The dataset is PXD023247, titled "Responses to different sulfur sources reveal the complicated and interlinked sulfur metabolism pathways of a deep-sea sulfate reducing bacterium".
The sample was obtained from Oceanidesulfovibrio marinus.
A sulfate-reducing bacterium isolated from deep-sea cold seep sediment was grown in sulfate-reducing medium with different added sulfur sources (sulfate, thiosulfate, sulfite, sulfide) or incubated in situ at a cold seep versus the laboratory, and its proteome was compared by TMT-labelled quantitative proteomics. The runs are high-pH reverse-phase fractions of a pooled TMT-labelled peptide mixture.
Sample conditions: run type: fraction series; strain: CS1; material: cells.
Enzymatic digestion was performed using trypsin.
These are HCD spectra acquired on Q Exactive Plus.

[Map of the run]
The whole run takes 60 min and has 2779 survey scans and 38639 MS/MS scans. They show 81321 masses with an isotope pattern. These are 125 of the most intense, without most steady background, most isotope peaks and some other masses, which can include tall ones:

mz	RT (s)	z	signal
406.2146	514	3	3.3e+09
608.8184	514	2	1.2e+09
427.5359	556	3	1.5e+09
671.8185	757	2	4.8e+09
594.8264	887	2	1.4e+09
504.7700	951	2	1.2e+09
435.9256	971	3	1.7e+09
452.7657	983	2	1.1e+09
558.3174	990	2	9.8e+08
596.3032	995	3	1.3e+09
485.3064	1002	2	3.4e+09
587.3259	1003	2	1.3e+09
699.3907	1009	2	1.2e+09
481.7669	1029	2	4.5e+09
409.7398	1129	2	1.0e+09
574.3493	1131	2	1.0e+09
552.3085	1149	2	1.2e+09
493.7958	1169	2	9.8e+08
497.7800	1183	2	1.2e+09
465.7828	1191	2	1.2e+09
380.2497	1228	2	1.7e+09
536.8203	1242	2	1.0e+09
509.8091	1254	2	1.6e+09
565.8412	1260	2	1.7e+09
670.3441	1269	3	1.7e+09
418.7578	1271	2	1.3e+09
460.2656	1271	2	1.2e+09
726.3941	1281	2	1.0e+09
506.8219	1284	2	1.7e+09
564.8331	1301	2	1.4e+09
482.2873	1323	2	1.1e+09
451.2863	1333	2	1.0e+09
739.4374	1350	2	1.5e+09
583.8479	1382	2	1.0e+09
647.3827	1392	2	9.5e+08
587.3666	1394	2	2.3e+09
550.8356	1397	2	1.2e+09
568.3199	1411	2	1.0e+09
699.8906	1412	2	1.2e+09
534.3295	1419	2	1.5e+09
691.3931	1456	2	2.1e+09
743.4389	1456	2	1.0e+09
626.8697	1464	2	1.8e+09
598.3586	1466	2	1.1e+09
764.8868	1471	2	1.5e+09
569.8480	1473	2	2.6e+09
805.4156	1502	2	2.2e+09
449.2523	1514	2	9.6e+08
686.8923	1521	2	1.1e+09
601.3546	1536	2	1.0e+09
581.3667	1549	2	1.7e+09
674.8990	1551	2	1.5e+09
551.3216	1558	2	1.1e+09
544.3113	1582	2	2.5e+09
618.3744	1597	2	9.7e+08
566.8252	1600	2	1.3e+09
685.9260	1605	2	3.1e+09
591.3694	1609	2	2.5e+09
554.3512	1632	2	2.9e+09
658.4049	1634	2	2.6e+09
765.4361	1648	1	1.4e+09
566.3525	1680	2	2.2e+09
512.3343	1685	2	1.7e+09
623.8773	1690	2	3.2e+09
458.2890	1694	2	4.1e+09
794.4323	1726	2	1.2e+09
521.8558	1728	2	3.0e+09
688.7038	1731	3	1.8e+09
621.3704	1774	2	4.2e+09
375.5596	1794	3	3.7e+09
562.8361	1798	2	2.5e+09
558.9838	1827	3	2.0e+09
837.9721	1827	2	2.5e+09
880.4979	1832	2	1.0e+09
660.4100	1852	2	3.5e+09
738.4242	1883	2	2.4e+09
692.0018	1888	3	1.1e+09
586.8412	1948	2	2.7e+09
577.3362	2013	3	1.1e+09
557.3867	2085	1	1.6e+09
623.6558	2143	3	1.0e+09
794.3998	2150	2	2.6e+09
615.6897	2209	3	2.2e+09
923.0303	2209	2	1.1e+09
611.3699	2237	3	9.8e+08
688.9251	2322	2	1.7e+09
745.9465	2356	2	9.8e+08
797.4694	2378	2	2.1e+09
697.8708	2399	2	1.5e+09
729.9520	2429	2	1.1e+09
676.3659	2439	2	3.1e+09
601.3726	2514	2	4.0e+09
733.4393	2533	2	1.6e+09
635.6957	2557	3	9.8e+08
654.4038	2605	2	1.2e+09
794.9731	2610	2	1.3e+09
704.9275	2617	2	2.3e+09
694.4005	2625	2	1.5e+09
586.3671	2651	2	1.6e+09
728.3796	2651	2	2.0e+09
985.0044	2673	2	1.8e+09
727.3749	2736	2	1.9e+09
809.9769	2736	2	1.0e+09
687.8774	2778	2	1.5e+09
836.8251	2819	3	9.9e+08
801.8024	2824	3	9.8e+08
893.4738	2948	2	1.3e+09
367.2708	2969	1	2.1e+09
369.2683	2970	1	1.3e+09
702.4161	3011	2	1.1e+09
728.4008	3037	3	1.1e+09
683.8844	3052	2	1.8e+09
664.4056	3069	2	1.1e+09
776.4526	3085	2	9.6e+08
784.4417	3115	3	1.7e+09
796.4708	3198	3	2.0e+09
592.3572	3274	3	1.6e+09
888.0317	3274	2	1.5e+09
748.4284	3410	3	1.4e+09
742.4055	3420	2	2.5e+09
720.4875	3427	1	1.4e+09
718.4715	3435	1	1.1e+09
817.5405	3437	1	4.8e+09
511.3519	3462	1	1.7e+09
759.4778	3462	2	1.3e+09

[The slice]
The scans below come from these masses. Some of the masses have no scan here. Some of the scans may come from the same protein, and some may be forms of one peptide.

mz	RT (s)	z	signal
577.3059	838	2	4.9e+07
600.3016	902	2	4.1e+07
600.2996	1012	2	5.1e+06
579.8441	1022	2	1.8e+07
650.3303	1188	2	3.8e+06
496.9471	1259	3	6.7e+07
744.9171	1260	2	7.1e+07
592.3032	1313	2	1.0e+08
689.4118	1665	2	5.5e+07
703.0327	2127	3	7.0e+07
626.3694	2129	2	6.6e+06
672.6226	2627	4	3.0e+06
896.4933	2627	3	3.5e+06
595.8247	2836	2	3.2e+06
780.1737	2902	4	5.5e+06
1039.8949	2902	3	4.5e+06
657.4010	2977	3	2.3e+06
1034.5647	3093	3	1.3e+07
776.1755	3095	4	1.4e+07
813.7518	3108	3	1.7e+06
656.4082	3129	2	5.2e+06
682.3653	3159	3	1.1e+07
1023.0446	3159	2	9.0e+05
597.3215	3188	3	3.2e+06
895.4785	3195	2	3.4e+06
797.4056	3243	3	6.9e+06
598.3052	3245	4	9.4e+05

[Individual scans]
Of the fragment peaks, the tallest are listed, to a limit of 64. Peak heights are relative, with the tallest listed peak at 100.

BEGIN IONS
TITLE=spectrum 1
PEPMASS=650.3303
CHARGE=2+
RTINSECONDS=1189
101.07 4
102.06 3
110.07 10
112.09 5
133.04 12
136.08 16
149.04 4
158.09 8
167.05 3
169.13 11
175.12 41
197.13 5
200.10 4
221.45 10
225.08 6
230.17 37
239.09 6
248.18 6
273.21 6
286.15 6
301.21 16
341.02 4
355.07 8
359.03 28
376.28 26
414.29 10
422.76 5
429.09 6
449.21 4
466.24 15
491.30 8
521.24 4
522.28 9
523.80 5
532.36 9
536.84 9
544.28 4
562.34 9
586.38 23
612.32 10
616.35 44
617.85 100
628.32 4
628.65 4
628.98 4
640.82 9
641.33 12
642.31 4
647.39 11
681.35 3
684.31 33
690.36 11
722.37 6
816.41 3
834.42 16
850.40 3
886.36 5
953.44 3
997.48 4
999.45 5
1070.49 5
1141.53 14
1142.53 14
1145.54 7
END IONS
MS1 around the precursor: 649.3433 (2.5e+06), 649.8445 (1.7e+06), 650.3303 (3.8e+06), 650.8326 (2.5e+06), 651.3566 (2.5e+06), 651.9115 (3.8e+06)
Best candidate: (+229.16)-AISDW(+31.99)YQR
Conf.: good
From: Aminotransferase (DQK91_00465, A0A6P1ZKY0)
Peaks accounted for: 101.07 (imm Q) | 112.09 (imm R-NH3) | 136.08 (imm Y) | 158.09 (y1-NH3) | 175.12 (y1) | 230.17 (cleaved tag) | 273.21 (a1) | 286.15 (y2-NH3) | 301.21 (b1) | 414.29 (b2) | 449.21 (y3-NH3) | 466.24 (y3) | 616.35 (b4) | 641.33 (precursor-H2O++) | 684.31 (y4) | 816.41 (b5-H2O) | 834.42 (b5) | 886.36 (y6) | 997.48 (b6) | 999.45 (y7)

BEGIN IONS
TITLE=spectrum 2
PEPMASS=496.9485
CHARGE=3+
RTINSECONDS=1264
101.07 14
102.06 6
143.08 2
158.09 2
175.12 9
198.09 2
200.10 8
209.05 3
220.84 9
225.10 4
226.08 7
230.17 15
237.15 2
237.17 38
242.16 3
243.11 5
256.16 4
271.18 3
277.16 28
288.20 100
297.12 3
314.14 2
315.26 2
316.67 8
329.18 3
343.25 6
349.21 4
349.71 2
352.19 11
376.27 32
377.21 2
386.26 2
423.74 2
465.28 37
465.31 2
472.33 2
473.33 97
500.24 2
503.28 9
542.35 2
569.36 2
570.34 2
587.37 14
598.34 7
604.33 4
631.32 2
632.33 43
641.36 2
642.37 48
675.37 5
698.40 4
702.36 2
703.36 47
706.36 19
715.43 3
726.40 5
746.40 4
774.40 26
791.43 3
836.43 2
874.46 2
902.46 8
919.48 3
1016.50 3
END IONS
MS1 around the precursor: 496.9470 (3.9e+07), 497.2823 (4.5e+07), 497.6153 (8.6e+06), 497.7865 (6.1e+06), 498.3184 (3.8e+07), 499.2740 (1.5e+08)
Best candidate: (+229.16)-LC(+57.02)EAAQNPK(+229.16)
Conf.: firm
From: Aminotransferase (DQK91_00465, A0A6P1ZKY0)
Peaks accounted for: 101.07 (imm Q) | 102.06 (imm E) | 143.08 (internal-AA) | 200.10 (internal-AQ) | 230.17 (cleaved tag) | 237.17 (y2++) | 243.11 (internal-QN) | 314.14 (internal-AQN) | 315.26 (a1) | 343.25 (b1) | 349.71 (y4-NH3++) | 376.27 (y1) | 473.33 (y2) | 503.28 (b2) | 569.36 (y3-H2O) | 570.34 (y3-NH3) | 587.37 (y3) | 604.33 (a3) | 632.33 (b3) | 675.37 (a4) | 698.40 (y4-NH3) | 703.36 (b4) | 715.43 (y4) | 746.40 (a5) | 774.40 (b5) | 874.46 (a6) | 902.46 (b6) | 1016.50 (b7)

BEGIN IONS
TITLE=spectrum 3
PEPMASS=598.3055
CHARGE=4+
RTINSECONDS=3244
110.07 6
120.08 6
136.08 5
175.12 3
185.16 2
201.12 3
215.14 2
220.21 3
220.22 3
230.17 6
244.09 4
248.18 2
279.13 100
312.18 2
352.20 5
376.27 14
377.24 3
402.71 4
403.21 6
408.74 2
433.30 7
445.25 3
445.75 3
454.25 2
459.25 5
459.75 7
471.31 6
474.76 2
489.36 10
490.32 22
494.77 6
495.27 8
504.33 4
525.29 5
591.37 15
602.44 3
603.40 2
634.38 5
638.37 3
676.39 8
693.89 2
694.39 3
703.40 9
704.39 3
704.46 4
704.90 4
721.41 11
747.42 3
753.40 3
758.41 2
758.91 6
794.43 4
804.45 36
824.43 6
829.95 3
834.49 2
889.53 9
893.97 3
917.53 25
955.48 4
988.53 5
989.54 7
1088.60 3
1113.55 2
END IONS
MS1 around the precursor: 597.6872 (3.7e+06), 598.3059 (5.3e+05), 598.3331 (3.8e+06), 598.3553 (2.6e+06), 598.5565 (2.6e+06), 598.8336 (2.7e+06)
Best candidate: (+229.16)-GLAYSLAGDAESAMADIAAAHR
Conf.: firm
From: Tetratricopeptide repeat protein (E8L03_18175, A0ABX6NJ96)
Peaks accounted for: 110.07 (imm H) | 136.08 (imm Y) | 175.12 (y1) | 230.17 (cleaved tag) | 312.18 (y2) | 454.25 (y4) | 471.31 (b3) | 525.29 (y5) | 634.38 (b4) | 638.37 (y6) | 703.40 (b5-H2O) | 721.41 (b5) | 753.40 (y7) | 824.43 (y8) | 834.49 (b6) | 955.48 (y9) | 1113.55 (y11)

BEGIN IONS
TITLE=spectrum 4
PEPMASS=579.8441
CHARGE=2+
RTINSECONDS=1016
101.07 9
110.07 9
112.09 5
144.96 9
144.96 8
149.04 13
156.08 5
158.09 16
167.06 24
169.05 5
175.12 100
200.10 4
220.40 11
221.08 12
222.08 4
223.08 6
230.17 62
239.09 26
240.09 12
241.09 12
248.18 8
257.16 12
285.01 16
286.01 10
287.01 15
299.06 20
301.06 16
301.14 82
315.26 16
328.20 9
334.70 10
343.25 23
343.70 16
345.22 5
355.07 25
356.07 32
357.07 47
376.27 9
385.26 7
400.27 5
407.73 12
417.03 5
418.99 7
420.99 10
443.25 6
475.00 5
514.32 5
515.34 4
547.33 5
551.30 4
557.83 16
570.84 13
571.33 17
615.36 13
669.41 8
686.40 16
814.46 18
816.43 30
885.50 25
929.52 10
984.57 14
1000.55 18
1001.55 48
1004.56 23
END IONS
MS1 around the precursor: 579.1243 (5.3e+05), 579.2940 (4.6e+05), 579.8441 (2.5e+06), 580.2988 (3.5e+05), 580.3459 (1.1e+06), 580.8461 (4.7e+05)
Best candidate: (+229.16)-LGNTAQAVR
Conf.: firm
From: Tetratricopeptide repeat protein (E8L03_18175, A0ABX6NJ96)
Peaks accounted for: 101.07 (imm Q) | 112.09 (imm R-NH3) | 158.09 (y1-NH3) | 175.12 (y1) | 230.17 (cleaved tag) | 257.16 (y2-NH3) | 315.26 (a1) | 328.20 (y3-NH3) | 343.25 (b1) | 345.22 (y3) | 400.27 (b2) | 514.32 (b3) | 570.84 (precursor-H2O++) | 571.33 (precursor-NH3++) | 615.36 (b4) | 686.40 (b5) | 814.46 (b6) | 816.43 (y8) | 885.50 (b7) | 984.57 (b8)

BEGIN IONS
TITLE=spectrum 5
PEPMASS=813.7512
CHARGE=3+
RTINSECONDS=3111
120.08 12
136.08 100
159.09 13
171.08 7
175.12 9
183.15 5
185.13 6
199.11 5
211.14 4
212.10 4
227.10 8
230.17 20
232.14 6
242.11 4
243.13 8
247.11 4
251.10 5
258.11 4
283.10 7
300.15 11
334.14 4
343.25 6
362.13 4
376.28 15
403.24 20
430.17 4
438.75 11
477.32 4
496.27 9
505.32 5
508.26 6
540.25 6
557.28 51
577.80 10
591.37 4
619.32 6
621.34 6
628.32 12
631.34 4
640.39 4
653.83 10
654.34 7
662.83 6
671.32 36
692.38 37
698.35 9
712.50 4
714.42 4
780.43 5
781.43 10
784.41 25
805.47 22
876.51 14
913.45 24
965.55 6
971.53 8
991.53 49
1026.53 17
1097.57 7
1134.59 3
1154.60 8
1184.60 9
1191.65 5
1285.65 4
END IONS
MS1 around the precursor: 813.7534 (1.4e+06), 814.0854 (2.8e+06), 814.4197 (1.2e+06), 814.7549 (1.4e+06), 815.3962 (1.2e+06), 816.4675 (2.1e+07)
Best candidate: (+229.16)-YDLAIADYTSALELNPNNGR
Conf.: firm
From: Tetratricopeptide repeat protein (E8L03_18175, A0ABX6NJ96)
Peaks accounted for: 136.08 (imm Y) | 175.12 (y1) | 185.13 (internal-LA) | 212.10 (internal-NP) | 230.17 (cleaved tag) | 232.14 (y2) | 243.13 (internal-LE) | 300.15 (internal-DLA) | 508.26 (b2) | 540.25 (y5-NH3) | 557.28 (y5) | 621.34 (b3) | 671.32 (y6) | 692.38 (b4) | 784.41 (y7) | 805.47 (b5) | 876.51 (b6) | 913.45 (y8) | 991.53 (b7) | 1026.53 (y9) | 1097.57 (y10) | 1154.60 (b8) | 1184.60 (y11) | 1285.65 (y12)

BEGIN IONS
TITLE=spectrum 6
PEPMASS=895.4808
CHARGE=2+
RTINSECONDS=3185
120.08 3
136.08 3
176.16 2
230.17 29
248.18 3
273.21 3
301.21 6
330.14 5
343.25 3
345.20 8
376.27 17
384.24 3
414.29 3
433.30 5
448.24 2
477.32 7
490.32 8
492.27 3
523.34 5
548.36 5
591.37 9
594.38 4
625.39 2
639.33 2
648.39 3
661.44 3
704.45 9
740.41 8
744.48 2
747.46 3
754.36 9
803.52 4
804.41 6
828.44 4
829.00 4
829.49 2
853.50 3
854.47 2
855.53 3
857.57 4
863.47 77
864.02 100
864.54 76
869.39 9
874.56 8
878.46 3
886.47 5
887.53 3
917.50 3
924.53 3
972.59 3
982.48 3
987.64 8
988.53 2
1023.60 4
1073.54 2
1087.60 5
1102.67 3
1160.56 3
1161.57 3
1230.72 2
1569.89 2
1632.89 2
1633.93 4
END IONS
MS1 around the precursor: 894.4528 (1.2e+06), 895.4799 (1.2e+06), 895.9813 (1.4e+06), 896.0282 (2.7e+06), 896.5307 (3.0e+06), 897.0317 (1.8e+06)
Best candidate: (+229.16)-DFFDDLM(+15.99)LATK(+229.16)
Conf.: good
From: Aminotransferase (DQK91_00465, A0A6P1ZKY0)
Peaks accounted for: 120.08 (imm F) | 230.17 (cleaved tag) | 345.20 (b1) | 376.27 (y1) | 477.32 (y2) | 492.27 (b2) | 548.36 (y3) | 639.33 (b3) | 661.44 (y4) | 744.48 (y5-CH4SO) | 754.36 (b4) | 857.57 (y6-CH4SO) | 863.47 (precursor-CH4SO++) | 869.39 (b5) | 886.47 (precursor-H2O++) | 972.59 (y7-CH4SO) | 982.48 (b6)
Another precursor seems to contribute: (+229.16)-AM(+15.99)LQDIAVLTGGK(+229.16) (2+), giving 433.30 (y2) | 448.24 (b2) | 490.32 (y3) | 591.37 (y4) | 704.45 (y5) | 803.52 (y6) | 804.41 (b5) | 874.56 (y7) | 917.50 (b6) | 987.64 (y8) | 988.53 (b7) | 1087.60 (b8) | 1102.67 (y9) | 1230.72 (y10)

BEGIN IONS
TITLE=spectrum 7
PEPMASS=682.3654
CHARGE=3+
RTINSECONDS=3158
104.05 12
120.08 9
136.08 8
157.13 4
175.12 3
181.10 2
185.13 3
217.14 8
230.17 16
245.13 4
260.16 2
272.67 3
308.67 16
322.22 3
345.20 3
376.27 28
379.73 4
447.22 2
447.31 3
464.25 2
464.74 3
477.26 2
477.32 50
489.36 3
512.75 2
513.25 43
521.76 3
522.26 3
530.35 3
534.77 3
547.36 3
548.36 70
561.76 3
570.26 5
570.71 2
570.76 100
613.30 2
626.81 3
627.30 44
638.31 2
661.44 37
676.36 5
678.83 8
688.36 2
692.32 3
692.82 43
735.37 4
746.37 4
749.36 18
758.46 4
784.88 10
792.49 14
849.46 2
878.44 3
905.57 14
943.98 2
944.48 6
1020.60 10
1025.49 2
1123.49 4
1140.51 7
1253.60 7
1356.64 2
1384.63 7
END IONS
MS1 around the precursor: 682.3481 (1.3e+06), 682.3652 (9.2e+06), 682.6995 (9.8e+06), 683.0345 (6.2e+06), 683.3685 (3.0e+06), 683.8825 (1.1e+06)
Compared with scan 6, this peptide measures about 255.13 Da heavier. Recurring here: that scan's b1, y1, y2, y3 and y4.
Best candidate: (+229.16)-DRDFFDDLMLATK(+229.16)
Conf.: firm
From: Aminotransferase (DQK91_00465, A0A6P1ZKY0)
Peaks accounted for: 104.05 (imm M) | 120.08 (imm F) | 157.13 (internal-LA-CO) | 185.13 (internal-LA) | 217.14 (internal-LM-CO) | 230.17 (cleaved tag) | 245.13 (internal-LM) | 308.67 (b3++) | 322.22 (y4-H2O++) | 345.20 (b1) | 376.27 (y1) | 447.22 (b5-NH3++) | 477.26 (y10+++) | 477.32 (y2) | 513.25 (b6++) | 530.35 (y3-H2O) | 548.36 (y3) | 561.76 (b7-H2O++) | 570.76 (b7++) | 627.30 (b8++) | 661.44 (y4) | 676.36 (precursor-H2O+++) | 692.82 (b9++) | 746.37 (b4-NH3) | 749.36 (b10++) | 784.88 (b11++) | 792.49 (y5) | 905.57 (y6) | 1020.60 (y7) | 1025.49 (b6) | 1123.49 (b7-NH3) | 1140.51 (b7) | 1253.60 (b8) | 1356.64 (a9) | 1384.63 (b9)

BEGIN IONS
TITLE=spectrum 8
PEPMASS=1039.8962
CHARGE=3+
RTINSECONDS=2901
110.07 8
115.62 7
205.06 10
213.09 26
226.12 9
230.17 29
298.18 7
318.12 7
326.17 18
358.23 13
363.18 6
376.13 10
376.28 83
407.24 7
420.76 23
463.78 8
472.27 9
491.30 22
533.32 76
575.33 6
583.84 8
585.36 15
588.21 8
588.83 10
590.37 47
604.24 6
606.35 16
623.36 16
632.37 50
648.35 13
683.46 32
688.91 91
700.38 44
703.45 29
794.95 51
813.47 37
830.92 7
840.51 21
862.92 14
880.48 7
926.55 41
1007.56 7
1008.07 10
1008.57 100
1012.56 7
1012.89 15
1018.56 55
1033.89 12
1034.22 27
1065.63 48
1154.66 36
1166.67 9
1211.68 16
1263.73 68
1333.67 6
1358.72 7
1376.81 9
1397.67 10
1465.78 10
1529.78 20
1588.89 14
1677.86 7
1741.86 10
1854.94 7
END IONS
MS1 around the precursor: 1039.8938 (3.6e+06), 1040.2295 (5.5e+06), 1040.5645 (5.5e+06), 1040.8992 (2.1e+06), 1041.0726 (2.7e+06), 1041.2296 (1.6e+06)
Best candidate: (+229.16)-QNIDIIDLGM(+15.99)GNPDLPTPQHIVDK(+229.16)
Conf.: firm
From: Aminotransferase (DQK91_00465, A0A6P1ZKY0)
Peaks accounted for: 110.07 (imm H) | 205.06 (internal-GM(+15.99)) | 213.09 (internal-PD) | 226.12 (internal-PQ) | 230.17 (cleaved tag) | 326.17 (internal-PDL) | 358.23 (b1) | 363.18 (internal-PQH) | 376.13 (internal-GM(+15.99)GN) | 376.28 (y1) | 420.76 (y5++) | 472.27 (b2) | 491.30 (y2) | 533.32 (y7++) | 575.33 (y8-NH3++) | 583.84 (y8++) | 585.36 (b3) | 590.37 (y3) | 623.36 (y9-H2O++) | 632.37 (y9++) | 688.91 (y10++) | 700.38 (b4) | 703.45 (y4) | 794.95 (y12++) | 813.47 (b5) | 840.51 (y5) | 880.48 (y14++) | 926.55 (b6) | 1018.56 (precursor-CH4SO+++) | 1033.89 (precursor-H2O+++) | 1034.22 (precursor-NH3+++) | 1065.63 (y7) | 1154.66 (b8) | 1166.67 (y8) | 1211.68 (b9) | 1263.73 (y9) | 1358.72 (b10) | 1376.81 (y10) | 1465.78 (b12-CH4SO) | 1529.78 (b12) | 1588.89 (y12) | 1677.86 (b14-CH4SO) | 1741.86 (b14) | 1854.94 (b15)

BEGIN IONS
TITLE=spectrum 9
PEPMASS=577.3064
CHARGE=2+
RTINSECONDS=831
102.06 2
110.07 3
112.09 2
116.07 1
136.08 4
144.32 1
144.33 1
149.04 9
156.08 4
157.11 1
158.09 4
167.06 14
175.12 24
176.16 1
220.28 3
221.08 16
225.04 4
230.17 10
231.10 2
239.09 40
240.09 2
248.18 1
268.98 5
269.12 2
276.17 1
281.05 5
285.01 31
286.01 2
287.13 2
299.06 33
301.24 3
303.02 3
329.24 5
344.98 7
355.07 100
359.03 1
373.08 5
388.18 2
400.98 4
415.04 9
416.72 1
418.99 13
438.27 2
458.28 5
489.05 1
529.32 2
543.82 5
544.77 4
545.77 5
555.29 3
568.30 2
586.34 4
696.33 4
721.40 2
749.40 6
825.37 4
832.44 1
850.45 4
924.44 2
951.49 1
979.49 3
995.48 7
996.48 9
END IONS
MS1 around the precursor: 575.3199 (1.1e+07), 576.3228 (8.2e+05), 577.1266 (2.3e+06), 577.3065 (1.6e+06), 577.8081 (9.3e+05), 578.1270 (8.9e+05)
Best candidate: (+229.16)-VEAGYTER
Conf.: firm
From: Polysaccharide biosynthesis enzyme WcbI domain-containing protein (DQK91_13540, A0A6P1ZF98)
Peaks accounted for: 102.06 (imm E) | 112.09 (imm R-NH3) | 136.08 (imm Y) | 157.11 (y1-H2O) | 158.09 (y1-NH3) | 175.12 (y1) | 230.17 (cleaved tag) | 287.13 (y2-NH3) | 301.24 (a1) | 329.24 (b1) | 388.18 (y3-NH3) | 458.28 (b2) | 529.32 (b3) | 568.30 (precursor-H2O++) | 586.34 (b4) | 696.33 (y6) | 721.40 (a5) | 749.40 (b5) | 825.37 (y7) | 832.44 (b6-H2O) | 850.45 (b6) | 951.49 (a7) | 979.49 (b7)

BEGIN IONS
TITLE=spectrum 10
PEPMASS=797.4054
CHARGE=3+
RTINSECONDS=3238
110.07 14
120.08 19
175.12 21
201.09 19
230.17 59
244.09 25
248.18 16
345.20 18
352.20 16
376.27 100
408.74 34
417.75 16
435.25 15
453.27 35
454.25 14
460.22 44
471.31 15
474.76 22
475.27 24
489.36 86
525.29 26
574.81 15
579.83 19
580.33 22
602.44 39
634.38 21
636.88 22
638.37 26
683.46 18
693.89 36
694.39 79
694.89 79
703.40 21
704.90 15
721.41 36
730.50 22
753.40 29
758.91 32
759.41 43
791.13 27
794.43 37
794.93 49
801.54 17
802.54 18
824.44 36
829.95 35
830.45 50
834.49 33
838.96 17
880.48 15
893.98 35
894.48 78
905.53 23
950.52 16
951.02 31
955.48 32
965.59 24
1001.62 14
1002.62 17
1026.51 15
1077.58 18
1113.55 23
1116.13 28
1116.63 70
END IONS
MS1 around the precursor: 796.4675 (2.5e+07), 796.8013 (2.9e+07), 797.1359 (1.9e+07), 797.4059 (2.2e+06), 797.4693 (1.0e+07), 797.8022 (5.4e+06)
The same neutral mass as scan 3, in a different charge state and at about the same time. Recurring here: that scan's y1, y4, y5, y6, y7, y8, y9 and y11.
Best candidate: (+229.16)-GLAYSLAGDAESAMADIAAAHR
Conf.: firm
From: Tetratricopeptide repeat protein (E8L03_18175, A0ABX6NJ96)
Peaks accounted for: 110.07 (imm H) | 175.12 (y1) | 230.17 (cleaved tag) | 244.09 (internal-AGD) | 454.25 (y4) | 471.31 (b3) | 525.29 (y5) | 634.38 (b4) | 638.37 (y6) | 703.40 (b5-H2O) | 721.41 (b5) | 753.40 (y7) | 824.44 (y8) | 834.49 (b6) | 905.53 (b7) | 955.48 (y9) | 1026.51 (y10) | 1077.58 (b9) | 1113.55 (y11)
Another precursor seems to contribute: (+229.16)-DDMK(+229.16)PILDEAAQIIK(+229.16) (3+), giving 376.27 (y1) | 460.22 (b2) | 489.36 (y2) | 602.44 (y3) | 730.50 (y4) | 801.54 (y5) | 1001.62 (y7)

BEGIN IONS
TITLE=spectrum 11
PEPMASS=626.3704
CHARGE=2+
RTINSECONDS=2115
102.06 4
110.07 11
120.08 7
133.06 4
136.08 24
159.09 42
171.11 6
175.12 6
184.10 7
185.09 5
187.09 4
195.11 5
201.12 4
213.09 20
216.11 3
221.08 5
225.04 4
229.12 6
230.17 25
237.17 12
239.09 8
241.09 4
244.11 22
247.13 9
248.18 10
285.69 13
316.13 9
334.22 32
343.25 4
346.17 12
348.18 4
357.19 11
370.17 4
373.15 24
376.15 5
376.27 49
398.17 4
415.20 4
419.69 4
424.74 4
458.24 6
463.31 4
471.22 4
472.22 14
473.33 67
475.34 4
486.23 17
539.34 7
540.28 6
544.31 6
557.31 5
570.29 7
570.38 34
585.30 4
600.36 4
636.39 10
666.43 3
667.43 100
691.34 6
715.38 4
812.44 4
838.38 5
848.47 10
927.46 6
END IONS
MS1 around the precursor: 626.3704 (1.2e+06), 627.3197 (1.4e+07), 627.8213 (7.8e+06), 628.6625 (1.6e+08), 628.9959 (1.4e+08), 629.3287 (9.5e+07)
Best candidate: IGWEVPPPK(+229.16)
Conf.: firm
From: Aminotransferase (DQK91_00465, A0A6P1ZKY0)
Peaks accounted for: 102.06 (imm E) | 159.09 (imm W) | 171.11 (b2) | 195.11 (internal-PP) | 201.12 (internal-EV-CO) | 216.11 (internal-GW-CO) | 229.12 (internal-EV) | 230.17 (cleaved tag) | 244.11 (internal-GW) | 316.13 (internal-WE) | 334.22 (y4++) | 357.19 (b3) | 373.15 (internal-GWE) | 376.27 (y1) | 415.20 (internal-WEV) | 458.24 (a4) | 472.22 (internal-GWEV) | 473.33 (y2) | 486.23 (b4) | 557.31 (a5) | 570.38 (y3) | 585.30 (b5) | 667.43 (y4)

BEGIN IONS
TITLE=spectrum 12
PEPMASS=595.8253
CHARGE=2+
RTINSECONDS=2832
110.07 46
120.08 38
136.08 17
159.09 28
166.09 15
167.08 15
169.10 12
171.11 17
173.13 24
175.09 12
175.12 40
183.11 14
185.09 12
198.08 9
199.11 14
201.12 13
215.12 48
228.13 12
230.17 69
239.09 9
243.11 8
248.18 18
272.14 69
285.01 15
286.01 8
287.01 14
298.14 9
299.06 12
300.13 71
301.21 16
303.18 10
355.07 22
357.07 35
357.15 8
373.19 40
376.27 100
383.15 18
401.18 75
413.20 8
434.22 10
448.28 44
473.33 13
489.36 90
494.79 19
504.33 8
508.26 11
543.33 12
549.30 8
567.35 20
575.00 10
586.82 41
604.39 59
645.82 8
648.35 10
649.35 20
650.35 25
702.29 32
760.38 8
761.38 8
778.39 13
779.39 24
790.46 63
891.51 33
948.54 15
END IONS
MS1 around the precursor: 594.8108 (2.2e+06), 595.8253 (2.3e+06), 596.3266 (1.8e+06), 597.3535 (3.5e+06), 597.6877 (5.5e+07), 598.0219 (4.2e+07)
Best candidate: ERDWDIK(+229.16)
Conf.: good
From: Polysaccharide biosynthesis enzyme WcbI domain-containing protein (DQK91_13540, A0A6P1ZF98)
Peaks accounted for: 159.09 (imm W) | 230.17 (cleaved tag) | 373.19 (a3) | 376.27 (y1) | 401.18 (b3) | 489.36 (y2) | 586.82 (precursor-H2O++) | 604.39 (y3) | 702.29 (b5) | 790.46 (y4)

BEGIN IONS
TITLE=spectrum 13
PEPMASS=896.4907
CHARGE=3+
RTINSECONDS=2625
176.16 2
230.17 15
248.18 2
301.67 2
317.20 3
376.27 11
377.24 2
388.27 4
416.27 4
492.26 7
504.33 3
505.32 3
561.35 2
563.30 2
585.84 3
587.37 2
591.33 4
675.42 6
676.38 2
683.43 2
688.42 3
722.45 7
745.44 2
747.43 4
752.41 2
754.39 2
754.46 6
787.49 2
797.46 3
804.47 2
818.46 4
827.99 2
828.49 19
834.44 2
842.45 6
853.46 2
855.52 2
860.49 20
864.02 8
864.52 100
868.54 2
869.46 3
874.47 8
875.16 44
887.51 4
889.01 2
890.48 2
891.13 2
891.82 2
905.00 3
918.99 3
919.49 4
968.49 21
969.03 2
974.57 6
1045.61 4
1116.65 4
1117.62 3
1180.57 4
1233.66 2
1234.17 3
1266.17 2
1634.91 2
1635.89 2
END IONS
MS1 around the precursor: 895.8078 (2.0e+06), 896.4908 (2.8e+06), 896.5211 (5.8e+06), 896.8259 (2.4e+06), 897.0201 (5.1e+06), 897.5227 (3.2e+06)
Best candidate: (+229.16)-FDVYVDPDK(+229.16)EAVVTM(+15.99)GAK(+229.16)
Conf.: firm
From: Aminotransferase (DQK91_00465, A0A6P1ZKY0)
Peaks accounted for: 230.17 (cleaved tag) | 376.27 (y1) | 377.24 (b1) | 492.26 (b2) | 504.33 (y3) | 587.37 (y4-CH4SO) | 591.33 (b3) | 688.42 (y5-CH4SO) | 745.44 (y10-H2O++) | 752.41 (y5) | 754.39 (b4) | 787.49 (y6-CH4SO) | 828.49 (y12-CH4SO++) | 853.46 (b5) | 860.49 (y12++) | 869.46 (b11++) | 875.16 (precursor-CH4SO+++) | 890.48 (precursor-H2O+++) | 918.99 (b12++) | 919.49 (b12++ 13C) | 968.49 (b6) | 1180.57 (b8)

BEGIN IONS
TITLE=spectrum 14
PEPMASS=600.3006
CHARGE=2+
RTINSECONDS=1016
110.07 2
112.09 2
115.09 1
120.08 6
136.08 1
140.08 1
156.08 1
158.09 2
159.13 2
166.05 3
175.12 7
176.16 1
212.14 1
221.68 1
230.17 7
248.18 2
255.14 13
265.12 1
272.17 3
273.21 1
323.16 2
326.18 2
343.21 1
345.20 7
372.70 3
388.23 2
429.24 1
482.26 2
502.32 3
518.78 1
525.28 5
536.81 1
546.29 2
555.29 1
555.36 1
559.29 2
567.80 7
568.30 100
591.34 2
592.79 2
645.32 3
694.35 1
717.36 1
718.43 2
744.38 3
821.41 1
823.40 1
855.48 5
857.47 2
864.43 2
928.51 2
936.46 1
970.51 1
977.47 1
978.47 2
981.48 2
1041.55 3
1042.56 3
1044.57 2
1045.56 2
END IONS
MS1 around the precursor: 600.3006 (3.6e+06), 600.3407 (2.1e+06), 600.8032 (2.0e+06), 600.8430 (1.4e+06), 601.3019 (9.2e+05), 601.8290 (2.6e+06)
Best candidate: (+229.16)-M(+15.99)ESSTFPR
Conf.: good
From: Aminotransferase (DQK91_00465, A0A6P1ZKY0)
Peaks accounted for: 112.09 (imm R-NH3) | 120.08 (imm F) | 158.09 (y1-NH3) | 175.12 (y1) | 230.17 (cleaved tag) | 255.14 (y2-NH3) | 272.17 (y2) | 568.30 (precursor-CH4SO++) | 694.35 (y6) | 717.36 (b5-CH4SO) | 823.40 (y7) | 864.43 (b6-CH4SO)
Another precursor seems to contribute: (+229.16)-DHYVIAPR (2+), giving 343.21 (y3) | 482.26 (b2) | 555.36 (y5) | 645.32 (b3) | 718.43 (y6) | 744.38 (b4) | 855.48 (y7) | 857.47 (b5) | 928.51 (b6)

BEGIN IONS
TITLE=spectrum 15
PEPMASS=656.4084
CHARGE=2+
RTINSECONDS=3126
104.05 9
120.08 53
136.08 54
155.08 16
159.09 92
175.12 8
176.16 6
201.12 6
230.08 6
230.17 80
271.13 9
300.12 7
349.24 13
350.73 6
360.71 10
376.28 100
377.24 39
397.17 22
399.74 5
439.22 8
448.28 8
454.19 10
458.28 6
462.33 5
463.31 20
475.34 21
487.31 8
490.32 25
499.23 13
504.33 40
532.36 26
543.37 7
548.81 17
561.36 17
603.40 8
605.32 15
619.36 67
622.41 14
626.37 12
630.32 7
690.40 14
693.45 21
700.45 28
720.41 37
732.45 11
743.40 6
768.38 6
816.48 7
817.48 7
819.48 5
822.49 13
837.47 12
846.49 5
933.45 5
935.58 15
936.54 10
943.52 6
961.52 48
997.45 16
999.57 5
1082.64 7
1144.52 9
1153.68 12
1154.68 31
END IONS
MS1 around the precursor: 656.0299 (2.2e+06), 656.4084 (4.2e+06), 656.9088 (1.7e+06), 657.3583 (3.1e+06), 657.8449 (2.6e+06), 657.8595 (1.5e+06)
Best candidate: (+229.16)-FLEAFVK(+229.16)
Conf.: firm
From: Tetratricopeptide repeat protein (E8L03_18175, A0ABX6NJ96)
Peaks accounted for: 120.08 (imm F) | 230.17 (cleaved tag) | 349.24 (a1) | 376.28 (y1) | 377.24 (b1) | 462.33 (a2) | 475.34 (y2) | 490.32 (b2) | 619.36 (b3) | 622.41 (y3) | 690.40 (b4) | 693.45 (y4) | 822.49 (y5) | 837.47 (b5) | 935.58 (y6) | 936.54 (b6)
Another precursor seems to contribute: (+229.16)-EVM(+15.99)YNDFVIIGPPSDPAGVK(+229.16) (4+), giving 532.36 (y3) | 603.40 (y4) | 605.32 (b3) | 700.45 (y5) | 768.38 (b4) | 997.45 (b6) | 999.57 (y8) | 1144.52 (b7)

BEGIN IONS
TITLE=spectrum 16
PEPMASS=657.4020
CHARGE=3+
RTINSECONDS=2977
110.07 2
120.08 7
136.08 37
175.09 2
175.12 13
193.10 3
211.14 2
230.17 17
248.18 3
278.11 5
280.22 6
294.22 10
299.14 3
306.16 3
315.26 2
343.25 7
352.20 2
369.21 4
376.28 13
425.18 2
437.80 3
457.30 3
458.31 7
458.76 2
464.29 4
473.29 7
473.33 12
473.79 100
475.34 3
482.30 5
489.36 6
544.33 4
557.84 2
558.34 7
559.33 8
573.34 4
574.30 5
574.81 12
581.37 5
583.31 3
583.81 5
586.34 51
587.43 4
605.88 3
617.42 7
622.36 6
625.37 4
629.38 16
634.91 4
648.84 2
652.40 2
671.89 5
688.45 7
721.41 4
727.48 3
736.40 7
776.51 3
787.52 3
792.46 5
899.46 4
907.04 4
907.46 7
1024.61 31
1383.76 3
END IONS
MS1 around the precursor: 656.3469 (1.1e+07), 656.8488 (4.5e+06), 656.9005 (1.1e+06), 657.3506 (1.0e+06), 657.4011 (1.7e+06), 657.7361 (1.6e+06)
Best candidate: (+229.16)-K(+229.16)PFDPAEVIQIVR
Conf.: firm
From: Response regulator (DQK91_07415, A0A6P1ZIU4)
Peaks accounted for: 120.08 (imm F) | 175.12 (y1) | 230.17 (cleaved tag) | 294.22 (b1++) | 464.29 (y8++) | 473.79 (b4++) | 557.84 (b6++) | 587.43 (b1) | 622.36 (b7++) | 671.89 (b8++) | 727.48 (y6) | 792.46 (b10++) | 1024.61 (y9) | 1383.76 (y12)

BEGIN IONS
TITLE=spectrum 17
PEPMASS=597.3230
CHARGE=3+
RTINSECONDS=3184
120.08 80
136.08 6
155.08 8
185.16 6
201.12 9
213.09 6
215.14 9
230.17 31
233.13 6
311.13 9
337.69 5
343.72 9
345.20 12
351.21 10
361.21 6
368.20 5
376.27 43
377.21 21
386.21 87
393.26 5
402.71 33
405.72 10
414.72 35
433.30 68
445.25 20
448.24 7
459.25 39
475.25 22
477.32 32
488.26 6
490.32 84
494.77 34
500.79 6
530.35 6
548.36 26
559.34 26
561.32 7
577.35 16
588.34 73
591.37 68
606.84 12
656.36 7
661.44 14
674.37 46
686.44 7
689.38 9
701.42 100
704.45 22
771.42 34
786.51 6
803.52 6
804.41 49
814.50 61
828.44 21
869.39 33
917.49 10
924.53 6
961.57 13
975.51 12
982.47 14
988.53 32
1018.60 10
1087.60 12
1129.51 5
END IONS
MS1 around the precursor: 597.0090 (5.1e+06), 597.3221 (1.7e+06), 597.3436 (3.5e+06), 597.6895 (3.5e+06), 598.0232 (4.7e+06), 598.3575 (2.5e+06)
Same neutral mass as scan 6, at another charge and at about the same time. Shared peaks include that scan's b1, b5, b6, y1, y2, y3 and y4.
Best candidate: (+229.16)-DFFDDLM(+15.99)LATK(+229.16)
Conf.: firm
From: Aminotransferase (DQK91_00465, A0A6P1ZKY0)
Peaks accounted for: 120.08 (imm F) | 230.17 (cleaved tag) | 345.20 (b1) | 376.27 (y1) | 477.32 (y2) | 530.35 (y3-H2O) | 548.36 (y3) | 661.44 (y4) | 869.39 (b5) | 982.47 (b6) | 1129.51 (b7)
Another precursor seems to contribute: (+229.16)-AM(+15.99)LQDIAVLTGGK(+229.16) (3+), giving 433.30 (y2) | 448.24 (b2) | 490.32 (y3) | 561.32 (b3) | 591.37 (y4) | 689.38 (b4) | 704.45 (y5) | 803.52 (y6) | 804.41 (b5) | 917.49 (b6) | 988.53 (b7) | 1087.60 (b8)

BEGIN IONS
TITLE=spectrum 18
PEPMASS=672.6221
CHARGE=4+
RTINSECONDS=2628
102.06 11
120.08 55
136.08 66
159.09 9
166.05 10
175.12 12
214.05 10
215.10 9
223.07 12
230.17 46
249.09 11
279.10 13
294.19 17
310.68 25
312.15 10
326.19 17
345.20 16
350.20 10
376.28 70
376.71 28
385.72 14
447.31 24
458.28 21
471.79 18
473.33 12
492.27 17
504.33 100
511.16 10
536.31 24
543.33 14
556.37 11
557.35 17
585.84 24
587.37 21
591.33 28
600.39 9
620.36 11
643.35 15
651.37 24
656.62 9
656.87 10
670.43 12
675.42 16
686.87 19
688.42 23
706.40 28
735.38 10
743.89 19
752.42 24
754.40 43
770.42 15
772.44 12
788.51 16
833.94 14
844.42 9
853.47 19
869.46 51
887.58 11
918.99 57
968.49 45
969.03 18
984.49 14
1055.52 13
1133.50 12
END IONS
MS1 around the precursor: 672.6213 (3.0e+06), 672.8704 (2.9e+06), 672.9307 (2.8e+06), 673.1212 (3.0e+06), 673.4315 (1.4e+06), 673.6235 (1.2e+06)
The same neutral mass as scan 13, in a different charge state and at about the same time. Recurring here: scan 13's b4, b5, b6, b11++, b12++, y1, y3 and y5.
Best candidate: (+229.16)-FDVYVDPDK(+229.16)EAVVTM(+15.99)GAK(+229.16)
Conf.: firm
From: Aminotransferase (DQK91_00465, A0A6P1ZKY0)
Peaks accounted for: 102.06 (imm E) | 120.08 (imm F) | 136.08 (imm Y) | 215.10 (internal-DV) | 230.17 (cleaved tag) | 249.09 (internal-TM(+15.99)) | 294.19 (y4-CH4SO++) | 312.15 (internal-VDP) | 326.19 (y4++) | 376.28 (y1) | 376.71 (y5++) | 447.31 (y2) | 492.27 (b2) | 504.33 (y3) | 587.37 (y4-CH4SO) | 591.33 (b3) | 651.37 (y4) | 656.62 (precursor-CH4SO++++) | 656.87 (precursor-CH4SO++++ 13C) | 688.42 (y5-CH4SO) | 752.42 (y5) | 754.40 (b4) | 770.42 (internal-PDK(+229.16)EA) | 833.94 (b10++) | 853.47 (b5) | 869.46 (b11++) | 918.99 (b12++) | 968.49 (b6)
Another precursor seems to contribute: (+229.16)-DIVLGELK(+229.16) (2+), giving 458.28 (b2) | 557.35 (b3) | 670.43 (b4) | 675.42 (y4) | 788.51 (y5) | 887.58 (y6)

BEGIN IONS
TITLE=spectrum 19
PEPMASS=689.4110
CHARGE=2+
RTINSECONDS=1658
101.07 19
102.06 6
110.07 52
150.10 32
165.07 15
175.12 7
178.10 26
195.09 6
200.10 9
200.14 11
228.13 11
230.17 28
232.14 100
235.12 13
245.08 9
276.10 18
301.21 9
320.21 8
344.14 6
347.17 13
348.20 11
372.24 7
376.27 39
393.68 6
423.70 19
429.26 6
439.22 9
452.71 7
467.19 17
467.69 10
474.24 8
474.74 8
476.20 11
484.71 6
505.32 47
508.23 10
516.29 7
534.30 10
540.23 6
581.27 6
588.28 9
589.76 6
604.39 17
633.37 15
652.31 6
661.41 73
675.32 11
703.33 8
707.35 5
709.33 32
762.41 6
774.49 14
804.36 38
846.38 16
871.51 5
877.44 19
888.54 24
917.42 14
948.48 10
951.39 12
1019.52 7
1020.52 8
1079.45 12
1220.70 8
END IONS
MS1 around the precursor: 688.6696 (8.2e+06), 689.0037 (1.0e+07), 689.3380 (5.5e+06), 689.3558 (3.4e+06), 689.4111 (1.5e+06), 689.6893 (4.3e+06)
Best candidate: (+229.16)-AAGPEYAIK(+229.16)
Conf.: good
From: Tetratricopeptide repeat protein (E8L03_18175, A0ABX6NJ96)
Peaks accounted for: 102.06 (imm E) | 230.17 (cleaved tag) | 301.21 (b1) | 372.24 (b2) | 376.27 (y1) | 429.26 (b3)
Another precursor seems to contribute: (+229.16)-EDNSEM(+15.99)QVNLGVEK(+229.16) (3+), giving 474.24 (b2) | 505.32 (y2) | 588.28 (b3) | 604.39 (y3) | 661.41 (y4) | 675.32 (b4) | 774.49 (y5) | 804.36 (b5) | 888.54 (y6) | 951.39 (b6) | 1079.45 (b7)

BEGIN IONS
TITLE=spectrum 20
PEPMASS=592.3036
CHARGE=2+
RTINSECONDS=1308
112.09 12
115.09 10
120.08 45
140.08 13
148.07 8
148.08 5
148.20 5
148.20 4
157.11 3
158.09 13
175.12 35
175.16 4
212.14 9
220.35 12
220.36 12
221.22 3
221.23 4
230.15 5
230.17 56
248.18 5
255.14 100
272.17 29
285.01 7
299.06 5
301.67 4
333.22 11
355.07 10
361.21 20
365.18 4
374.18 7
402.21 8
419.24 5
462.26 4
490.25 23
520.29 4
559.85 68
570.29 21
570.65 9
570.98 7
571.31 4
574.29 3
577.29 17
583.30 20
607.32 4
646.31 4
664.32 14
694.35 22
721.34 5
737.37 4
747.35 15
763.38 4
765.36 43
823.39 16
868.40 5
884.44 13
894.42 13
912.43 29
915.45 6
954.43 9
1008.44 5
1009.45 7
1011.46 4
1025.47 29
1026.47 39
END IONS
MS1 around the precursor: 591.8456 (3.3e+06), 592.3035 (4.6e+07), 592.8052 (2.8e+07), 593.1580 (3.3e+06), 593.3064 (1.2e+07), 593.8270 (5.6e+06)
Against scan 14, this peptide measures about 15.99 Da lighter. Shared peaks include that scan's y1, y2, y6 and y7.
Best candidate: (+229.16)-MESSTFPR
Conf.: firm
From: Aminotransferase (DQK91_00465, A0A6P1ZKY0)
Peaks accounted for: 112.09 (imm R-NH3) | 120.08 (imm F) | 157.11 (y1-H2O) | 158.09 (y1-NH3) | 175.12 (y1) | 230.17 (cleaved tag) | 255.14 (y2-NH3) | 272.17 (y2) | 333.22 (a1) | 361.21 (b1) | 402.21 (y3-NH3) | 419.24 (y3) | 462.26 (a2) | 490.25 (b2) | 520.29 (y4) | 583.30 (precursor-H2O++) | 607.32 (y5) | 646.31 (b4-H2O) | 664.32 (b4) | 694.35 (y6) | 737.37 (a5) | 747.35 (b5-H2O) | 765.36 (b5) | 823.39 (y7) | 884.44 (a6) | 894.42 (b6-H2O) | 912.43 (b6)

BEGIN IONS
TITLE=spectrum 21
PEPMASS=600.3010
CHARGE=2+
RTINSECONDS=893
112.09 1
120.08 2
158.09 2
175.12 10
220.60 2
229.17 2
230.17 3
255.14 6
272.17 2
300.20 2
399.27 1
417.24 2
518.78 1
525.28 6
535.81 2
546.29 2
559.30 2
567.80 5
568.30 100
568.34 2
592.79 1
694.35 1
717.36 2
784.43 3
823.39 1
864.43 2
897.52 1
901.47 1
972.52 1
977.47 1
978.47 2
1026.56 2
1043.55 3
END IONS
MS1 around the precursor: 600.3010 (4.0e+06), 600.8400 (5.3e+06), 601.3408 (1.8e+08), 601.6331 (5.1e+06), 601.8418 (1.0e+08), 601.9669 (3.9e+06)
Same precursor as scan 14, but 2 min earlier. Recurring here: scan 14's y1, y2, y6 and y7.
Best candidate: (+229.16)-M(+15.99)ESSTFPR
Conf.: good
From: Aminotransferase (DQK91_00465, A0A6P1ZKY0)
Peaks accounted for: 112.09 (imm R-NH3) | 120.08 (imm F) | 158.09 (y1-NH3) | 175.12 (y1) | 230.17 (cleaved tag) | 255.14 (y2-NH3) | 272.17 (y2) | 568.30 (precursor-CH4SO++) | 694.35 (y6) | 717.36 (b5-CH4SO) | 823.39 (y7) | 864.43 (b6-CH4SO)

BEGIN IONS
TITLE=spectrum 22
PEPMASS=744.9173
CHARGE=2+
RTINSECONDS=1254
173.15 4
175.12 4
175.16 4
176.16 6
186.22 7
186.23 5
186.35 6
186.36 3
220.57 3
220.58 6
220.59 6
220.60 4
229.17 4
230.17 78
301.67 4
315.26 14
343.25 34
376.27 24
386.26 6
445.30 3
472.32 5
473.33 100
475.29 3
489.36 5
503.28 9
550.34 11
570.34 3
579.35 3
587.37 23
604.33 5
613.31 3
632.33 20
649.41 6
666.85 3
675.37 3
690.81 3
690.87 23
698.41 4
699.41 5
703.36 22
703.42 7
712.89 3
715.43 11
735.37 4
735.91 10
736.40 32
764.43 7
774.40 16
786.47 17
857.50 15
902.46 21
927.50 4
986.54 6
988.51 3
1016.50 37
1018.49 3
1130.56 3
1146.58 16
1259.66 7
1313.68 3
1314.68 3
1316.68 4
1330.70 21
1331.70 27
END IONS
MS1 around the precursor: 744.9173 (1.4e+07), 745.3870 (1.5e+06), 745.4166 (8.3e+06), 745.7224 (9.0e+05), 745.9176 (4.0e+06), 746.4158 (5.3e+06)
The same neutral mass as scan 2, in a different charge state and at about the same time. Recurring here: that scan's b4, b5, b6, b7, y1, y2, y3 and y4.
Best candidate: (+229.16)-LC(+57.02)EAAQNPK(+229.16)
Conf.: firm
From: Aminotransferase (DQK91_00465, A0A6P1ZKY0)
Peaks accounted for: 230.17 (cleaved tag) | 315.26 (a1) | 343.25 (b1) | 376.27 (y1) | 473.33 (y2) | 475.29 (a2) | 503.28 (b2) | 570.34 (y3-NH3) | 587.37 (y3) | 604.33 (a3) | 632.33 (b3) | 675.37 (a4) | 698.41 (y4-NH3) | 703.36 (b4) | 715.43 (y4) | 735.91 (precursor-H2O++) | 736.40 (precursor-NH3++) | 774.40 (b5) | 786.47 (y5) | 857.50 (y6) | 902.46 (b6) | 986.54 (y7) | 988.51 (a7) | 1016.50 (b7) | 1146.58 (y8)

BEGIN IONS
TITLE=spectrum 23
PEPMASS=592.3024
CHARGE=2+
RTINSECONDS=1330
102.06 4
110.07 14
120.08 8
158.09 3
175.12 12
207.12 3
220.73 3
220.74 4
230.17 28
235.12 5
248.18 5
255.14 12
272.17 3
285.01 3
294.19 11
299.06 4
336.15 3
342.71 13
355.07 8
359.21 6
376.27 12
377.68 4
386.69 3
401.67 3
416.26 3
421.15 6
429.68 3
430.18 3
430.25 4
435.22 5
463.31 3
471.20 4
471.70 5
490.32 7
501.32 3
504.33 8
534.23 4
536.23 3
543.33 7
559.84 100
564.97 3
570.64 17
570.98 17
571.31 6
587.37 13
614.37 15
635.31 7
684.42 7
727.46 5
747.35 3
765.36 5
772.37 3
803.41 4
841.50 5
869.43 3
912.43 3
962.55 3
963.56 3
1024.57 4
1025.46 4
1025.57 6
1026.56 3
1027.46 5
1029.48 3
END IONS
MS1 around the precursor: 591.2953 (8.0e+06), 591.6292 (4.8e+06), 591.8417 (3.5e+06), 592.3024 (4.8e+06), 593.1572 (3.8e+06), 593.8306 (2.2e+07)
The same precursor as scan 20 and at about the same time. Recurring here: scan 20's b5, b6, y1 and y2.
Best candidate: (+229.16)-MESSTFPR
Conf.: good
From: Aminotransferase (DQK91_00465, A0A6P1ZKY0)
Peaks accounted for: 102.06 (imm E) | 120.08 (imm F) | 158.09 (y1-NH3) | 175.12 (y1) | 230.17 (cleaved tag) | 255.14 (y2-NH3) | 272.17 (y2) | 747.35 (b5-H2O) | 765.36 (b5) | 912.43 (b6)

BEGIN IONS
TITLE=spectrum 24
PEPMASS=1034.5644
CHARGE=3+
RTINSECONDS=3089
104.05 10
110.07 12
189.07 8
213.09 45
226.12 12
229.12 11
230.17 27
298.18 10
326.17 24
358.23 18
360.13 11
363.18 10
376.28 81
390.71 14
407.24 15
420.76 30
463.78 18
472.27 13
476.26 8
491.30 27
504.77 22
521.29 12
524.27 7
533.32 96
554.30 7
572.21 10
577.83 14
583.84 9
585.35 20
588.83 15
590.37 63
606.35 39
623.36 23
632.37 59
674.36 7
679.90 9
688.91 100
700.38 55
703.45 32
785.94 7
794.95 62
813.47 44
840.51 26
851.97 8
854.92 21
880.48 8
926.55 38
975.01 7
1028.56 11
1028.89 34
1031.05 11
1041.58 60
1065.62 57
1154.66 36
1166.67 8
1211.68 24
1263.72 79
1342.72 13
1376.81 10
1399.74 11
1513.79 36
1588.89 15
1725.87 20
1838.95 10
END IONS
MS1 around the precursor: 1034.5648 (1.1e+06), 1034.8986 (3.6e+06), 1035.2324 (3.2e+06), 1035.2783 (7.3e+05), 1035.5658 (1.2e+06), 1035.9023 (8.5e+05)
Relative to scan 8, the neutral mass is about 16.00 Da lighter. The peaks in common include scan 8's y8++, y9, y9++, y10, y10++, y12, y12++ and y14++. Moved by the same mass: scan 8's b10 to 1342.72, b12 to 1513.79, b14 to 1725.87, b15 to 1838.95.
Best candidate: (+229.16)-QNIDIIDLGMGNPDLPTPQHIVDK(+229.16)
Conf.: firm
From: Aminotransferase (DQK91_00465, A0A6P1ZKY0)
Peaks accounted for: 104.05 (imm M) | 110.07 (imm H) | 189.07 (internal-GM) | 213.09 (internal-PD) | 226.12 (internal-PQ) | 229.12 (internal-ID) | 230.17 (cleaved tag) | 326.17 (internal-PDL) | 358.23 (b1) | 360.13 (internal-GMGN) | 363.18 (internal-PQH) | 376.28 (y1) | 420.76 (y5++) | 472.27 (b2) | 476.26 (internal-PQHI) | 491.30 (y2) | 524.27 (internal-PDLPT) | 533.32 (y7++) | 583.84 (y8++) | 585.35 (b3) | 590.37 (y3) | 623.36 (y9-H2O++) | 632.37 (y9++) | 674.36 (internal-PTPQHI) | 679.90 (y10-H2O++) | 688.91 (y10++) | 700.38 (b4) | 703.45 (y4) | 785.94 (y12-H2O++) | 794.95 (y12++) | 813.47 (b5) | 840.51 (y5) | 851.97 (y13++) | 880.48 (y14++) | 926.55 (b6) | 1028.56 (precursor-H2O+++) | 1028.89 (precursor-NH3+++) | 1031.05 (y17++) | 1041.58 (b7) | 1065.62 (y7) | 1154.66 (b8) | 1166.67 (y8) | 1211.68 (b9) | 1263.72 (y9) | 1342.72 (b10) | 1376.81 (y10) | 1399.74 (b11) | 1513.79 (b12) | 1588.89 (y12) | 1725.87 (b14) | 1838.95 (b15)

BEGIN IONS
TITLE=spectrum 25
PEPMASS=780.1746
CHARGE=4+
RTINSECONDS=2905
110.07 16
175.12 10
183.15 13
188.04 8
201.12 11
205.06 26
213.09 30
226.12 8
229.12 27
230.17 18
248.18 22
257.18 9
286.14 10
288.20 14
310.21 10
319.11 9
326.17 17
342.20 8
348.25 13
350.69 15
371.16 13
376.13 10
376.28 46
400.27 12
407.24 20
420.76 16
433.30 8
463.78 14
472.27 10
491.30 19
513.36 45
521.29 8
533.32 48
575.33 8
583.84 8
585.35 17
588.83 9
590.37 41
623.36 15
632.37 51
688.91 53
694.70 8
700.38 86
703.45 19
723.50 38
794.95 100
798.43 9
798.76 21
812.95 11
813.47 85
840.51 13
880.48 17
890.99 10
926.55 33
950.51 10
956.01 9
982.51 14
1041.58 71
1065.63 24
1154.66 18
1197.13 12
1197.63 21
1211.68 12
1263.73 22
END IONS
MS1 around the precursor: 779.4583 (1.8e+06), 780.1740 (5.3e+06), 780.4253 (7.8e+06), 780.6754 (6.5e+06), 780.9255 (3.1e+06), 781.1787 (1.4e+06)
Same neutral mass as scan 8, at another charge and at about the same time. Shared peaks include scan 8's y7, y7++, y8++, y9, y9++, y10++, y12++ and y14++.
Best candidate: (+229.16)-QNIDIIDLGM(+15.99)GNPDLPTPQHIVDK(+229.16)
Conf.: firm
From: Aminotransferase (DQK91_00465, A0A6P1ZKY0)
Peaks accounted for: 110.07 (imm H) | 201.12 (internal-ID-CO) | 205.06 (internal-GM(+15.99)) | 213.09 (internal-PD) | 226.12 (internal-PQ) | 229.12 (internal-ID) | 230.17 (cleaved tag) | 286.14 (internal-DLG) | 319.11 (internal-M(+15.99)GN) | 326.17 (internal-PDL) | 342.20 (internal-IDI) | 376.13 (internal-GM(+15.99)GN) | 376.28 (y1) | 420.76 (y5++) | 472.27 (b2) | 491.30 (y2) | 533.32 (y7++) | 575.33 (y8-NH3++) | 583.84 (y8++) | 585.35 (b3) | 590.37 (y3) | 623.36 (y9-H2O++) | 632.37 (y9++) | 688.91 (y10++) | 700.38 (b4) | 703.45 (y4) | 794.95 (y12++) | 813.47 (b5) | 840.51 (y5) | 880.48 (y14++) | 926.55 (b6) | 950.51 (y16-CH4SO++) | 982.51 (y16++) | 1041.58 (b7) | 1065.63 (y7) | 1154.66 (b8) | 1211.68 (b9) | 1263.73 (y9)

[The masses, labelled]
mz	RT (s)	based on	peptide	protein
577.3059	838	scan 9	(+229.16)-VEAGYTER	Polysaccharide biosynthesis enzyme WcbI domain-containing protein (A0A6P1ZF98)
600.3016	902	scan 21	(+229.16)-M(+15.99)ESSTFPR	Aminotransferase (A0A6P1ZKY0)
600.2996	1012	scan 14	(+229.16)-M(+15.99)ESSTFPR	Aminotransferase (A0A6P1ZKY0)
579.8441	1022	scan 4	(+229.16)-LGNTAQAVR	Tetratricopeptide repeat protein (A0ABX6NJ96)
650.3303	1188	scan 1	(+229.16)-AISDW(+31.99)YQR	Aminotransferase (A0A6P1ZKY0)
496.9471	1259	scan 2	(+229.16)-LC(+57.02)EAAQNPK(+229.16)	Aminotransferase (A0A6P1ZKY0)
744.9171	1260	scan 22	(+229.16)-LC(+57.02)EAAQNPK(+229.16)	Aminotransferase (A0A6P1ZKY0)
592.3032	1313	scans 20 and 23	(+229.16)-MESSTFPR	Aminotransferase (A0A6P1ZKY0)
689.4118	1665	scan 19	(+229.16)-AAGPEYAIK(+229.16)	Tetratricopeptide repeat protein (A0ABX6NJ96)
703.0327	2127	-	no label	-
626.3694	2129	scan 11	IGWEVPPPK(+229.16)	Aminotransferase (A0A6P1ZKY0)
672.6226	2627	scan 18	(+229.16)-FDVYVDPDK(+229.16)EAVVTM(+15.99)GAK(+229.16)	Aminotransferase (A0A6P1ZKY0)
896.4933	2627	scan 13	(+229.16)-FDVYVDPDK(+229.16)EAVVTM(+15.99)GAK(+229.16)	Aminotransferase (A0A6P1ZKY0)
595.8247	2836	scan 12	ERDWDIK(+229.16)	Polysaccharide biosynthesis enzyme WcbI domain-containing protein (A0A6P1ZF98)
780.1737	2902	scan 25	(+229.16)-QNIDIIDLGM(+15.99)GNPDLPTPQHIVDK(+229.16)	Aminotransferase (A0A6P1ZKY0)
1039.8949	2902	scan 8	(+229.16)-QNIDIIDLGM(+15.99)GNPDLPTPQHIVDK(+229.16)	Aminotransferase (A0A6P1ZKY0)
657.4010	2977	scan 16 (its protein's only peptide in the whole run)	(+229.16)-K(+229.16)PFDPAEVIQIVR	Response regulator (A0A6P1ZIU4) (rests on one peptide)
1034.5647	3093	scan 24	(+229.16)-QNIDIIDLGMGNPDLPTPQHIVDK(+229.16)	Aminotransferase (A0A6P1ZKY0)
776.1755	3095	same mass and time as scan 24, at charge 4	(+229.16)-QNIDIIDLGMGNPDLPTPQHIVDK(+229.16)	Aminotransferase (A0A6P1ZKY0)
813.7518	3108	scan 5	(+229.16)-YDLAIADYTSALELNPNNGR	Tetratricopeptide repeat protein (A0ABX6NJ96)
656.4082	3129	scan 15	(+229.16)-FLEAFVK(+229.16)	Tetratricopeptide repeat protein (A0ABX6NJ96)
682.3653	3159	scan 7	(+229.16)-DRDFFDDLMLATK(+229.16)	Aminotransferase (A0A6P1ZKY0)
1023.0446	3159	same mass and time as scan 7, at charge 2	(+229.16)-DRDFFDDLMLATK(+229.16)	Aminotransferase (A0A6P1ZKY0)
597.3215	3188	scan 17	(+229.16)-DFFDDLM(+15.99)LATK(+229.16)	Aminotransferase (A0A6P1ZKY0)
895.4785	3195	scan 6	(+229.16)-DFFDDLM(+15.99)LATK(+229.16)	Aminotransferase (A0A6P1ZKY0)
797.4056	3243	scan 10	(+229.16)-GLAYSLAGDAESAMADIAAAHR	Tetratricopeptide repeat protein (A0ABX6NJ96)
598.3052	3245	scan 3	(+229.16)-GLAYSLAGDAESAMADIAAAHR	Tetratricopeptide repeat protein (A0ABX6NJ96)

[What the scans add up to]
- Scans 1, 2, 6, 7, 8, 11, 13, 14, 17, 18, 20, 21, 22, 23, 24 and 25: 8 peptides of Aminotransferase (DQK91_00465, A0A6P1ZKY0). These scans cover residues 1-8, 30-62, 78-85, 87-104, 150-162 and 313-321 of its 398 residues.
- Scans 3, 4, 5, 10, 15 and 19: 5 peptides of Tetratricopeptide repeat protein (E8L03_18175, A0ABX6NJ96). These scans cover residues 123-129, 140-159, 165-186, 202-210 and 308-316 of its 378 residues.
- Scans 9 and 12: 2 peptides of Polysaccharide biosynthesis enzyme WcbI domain-containing protein (DQK91_13540, A0A6P1ZF98). These scans cover residues 153-159 and 164-171 of its 285 residues.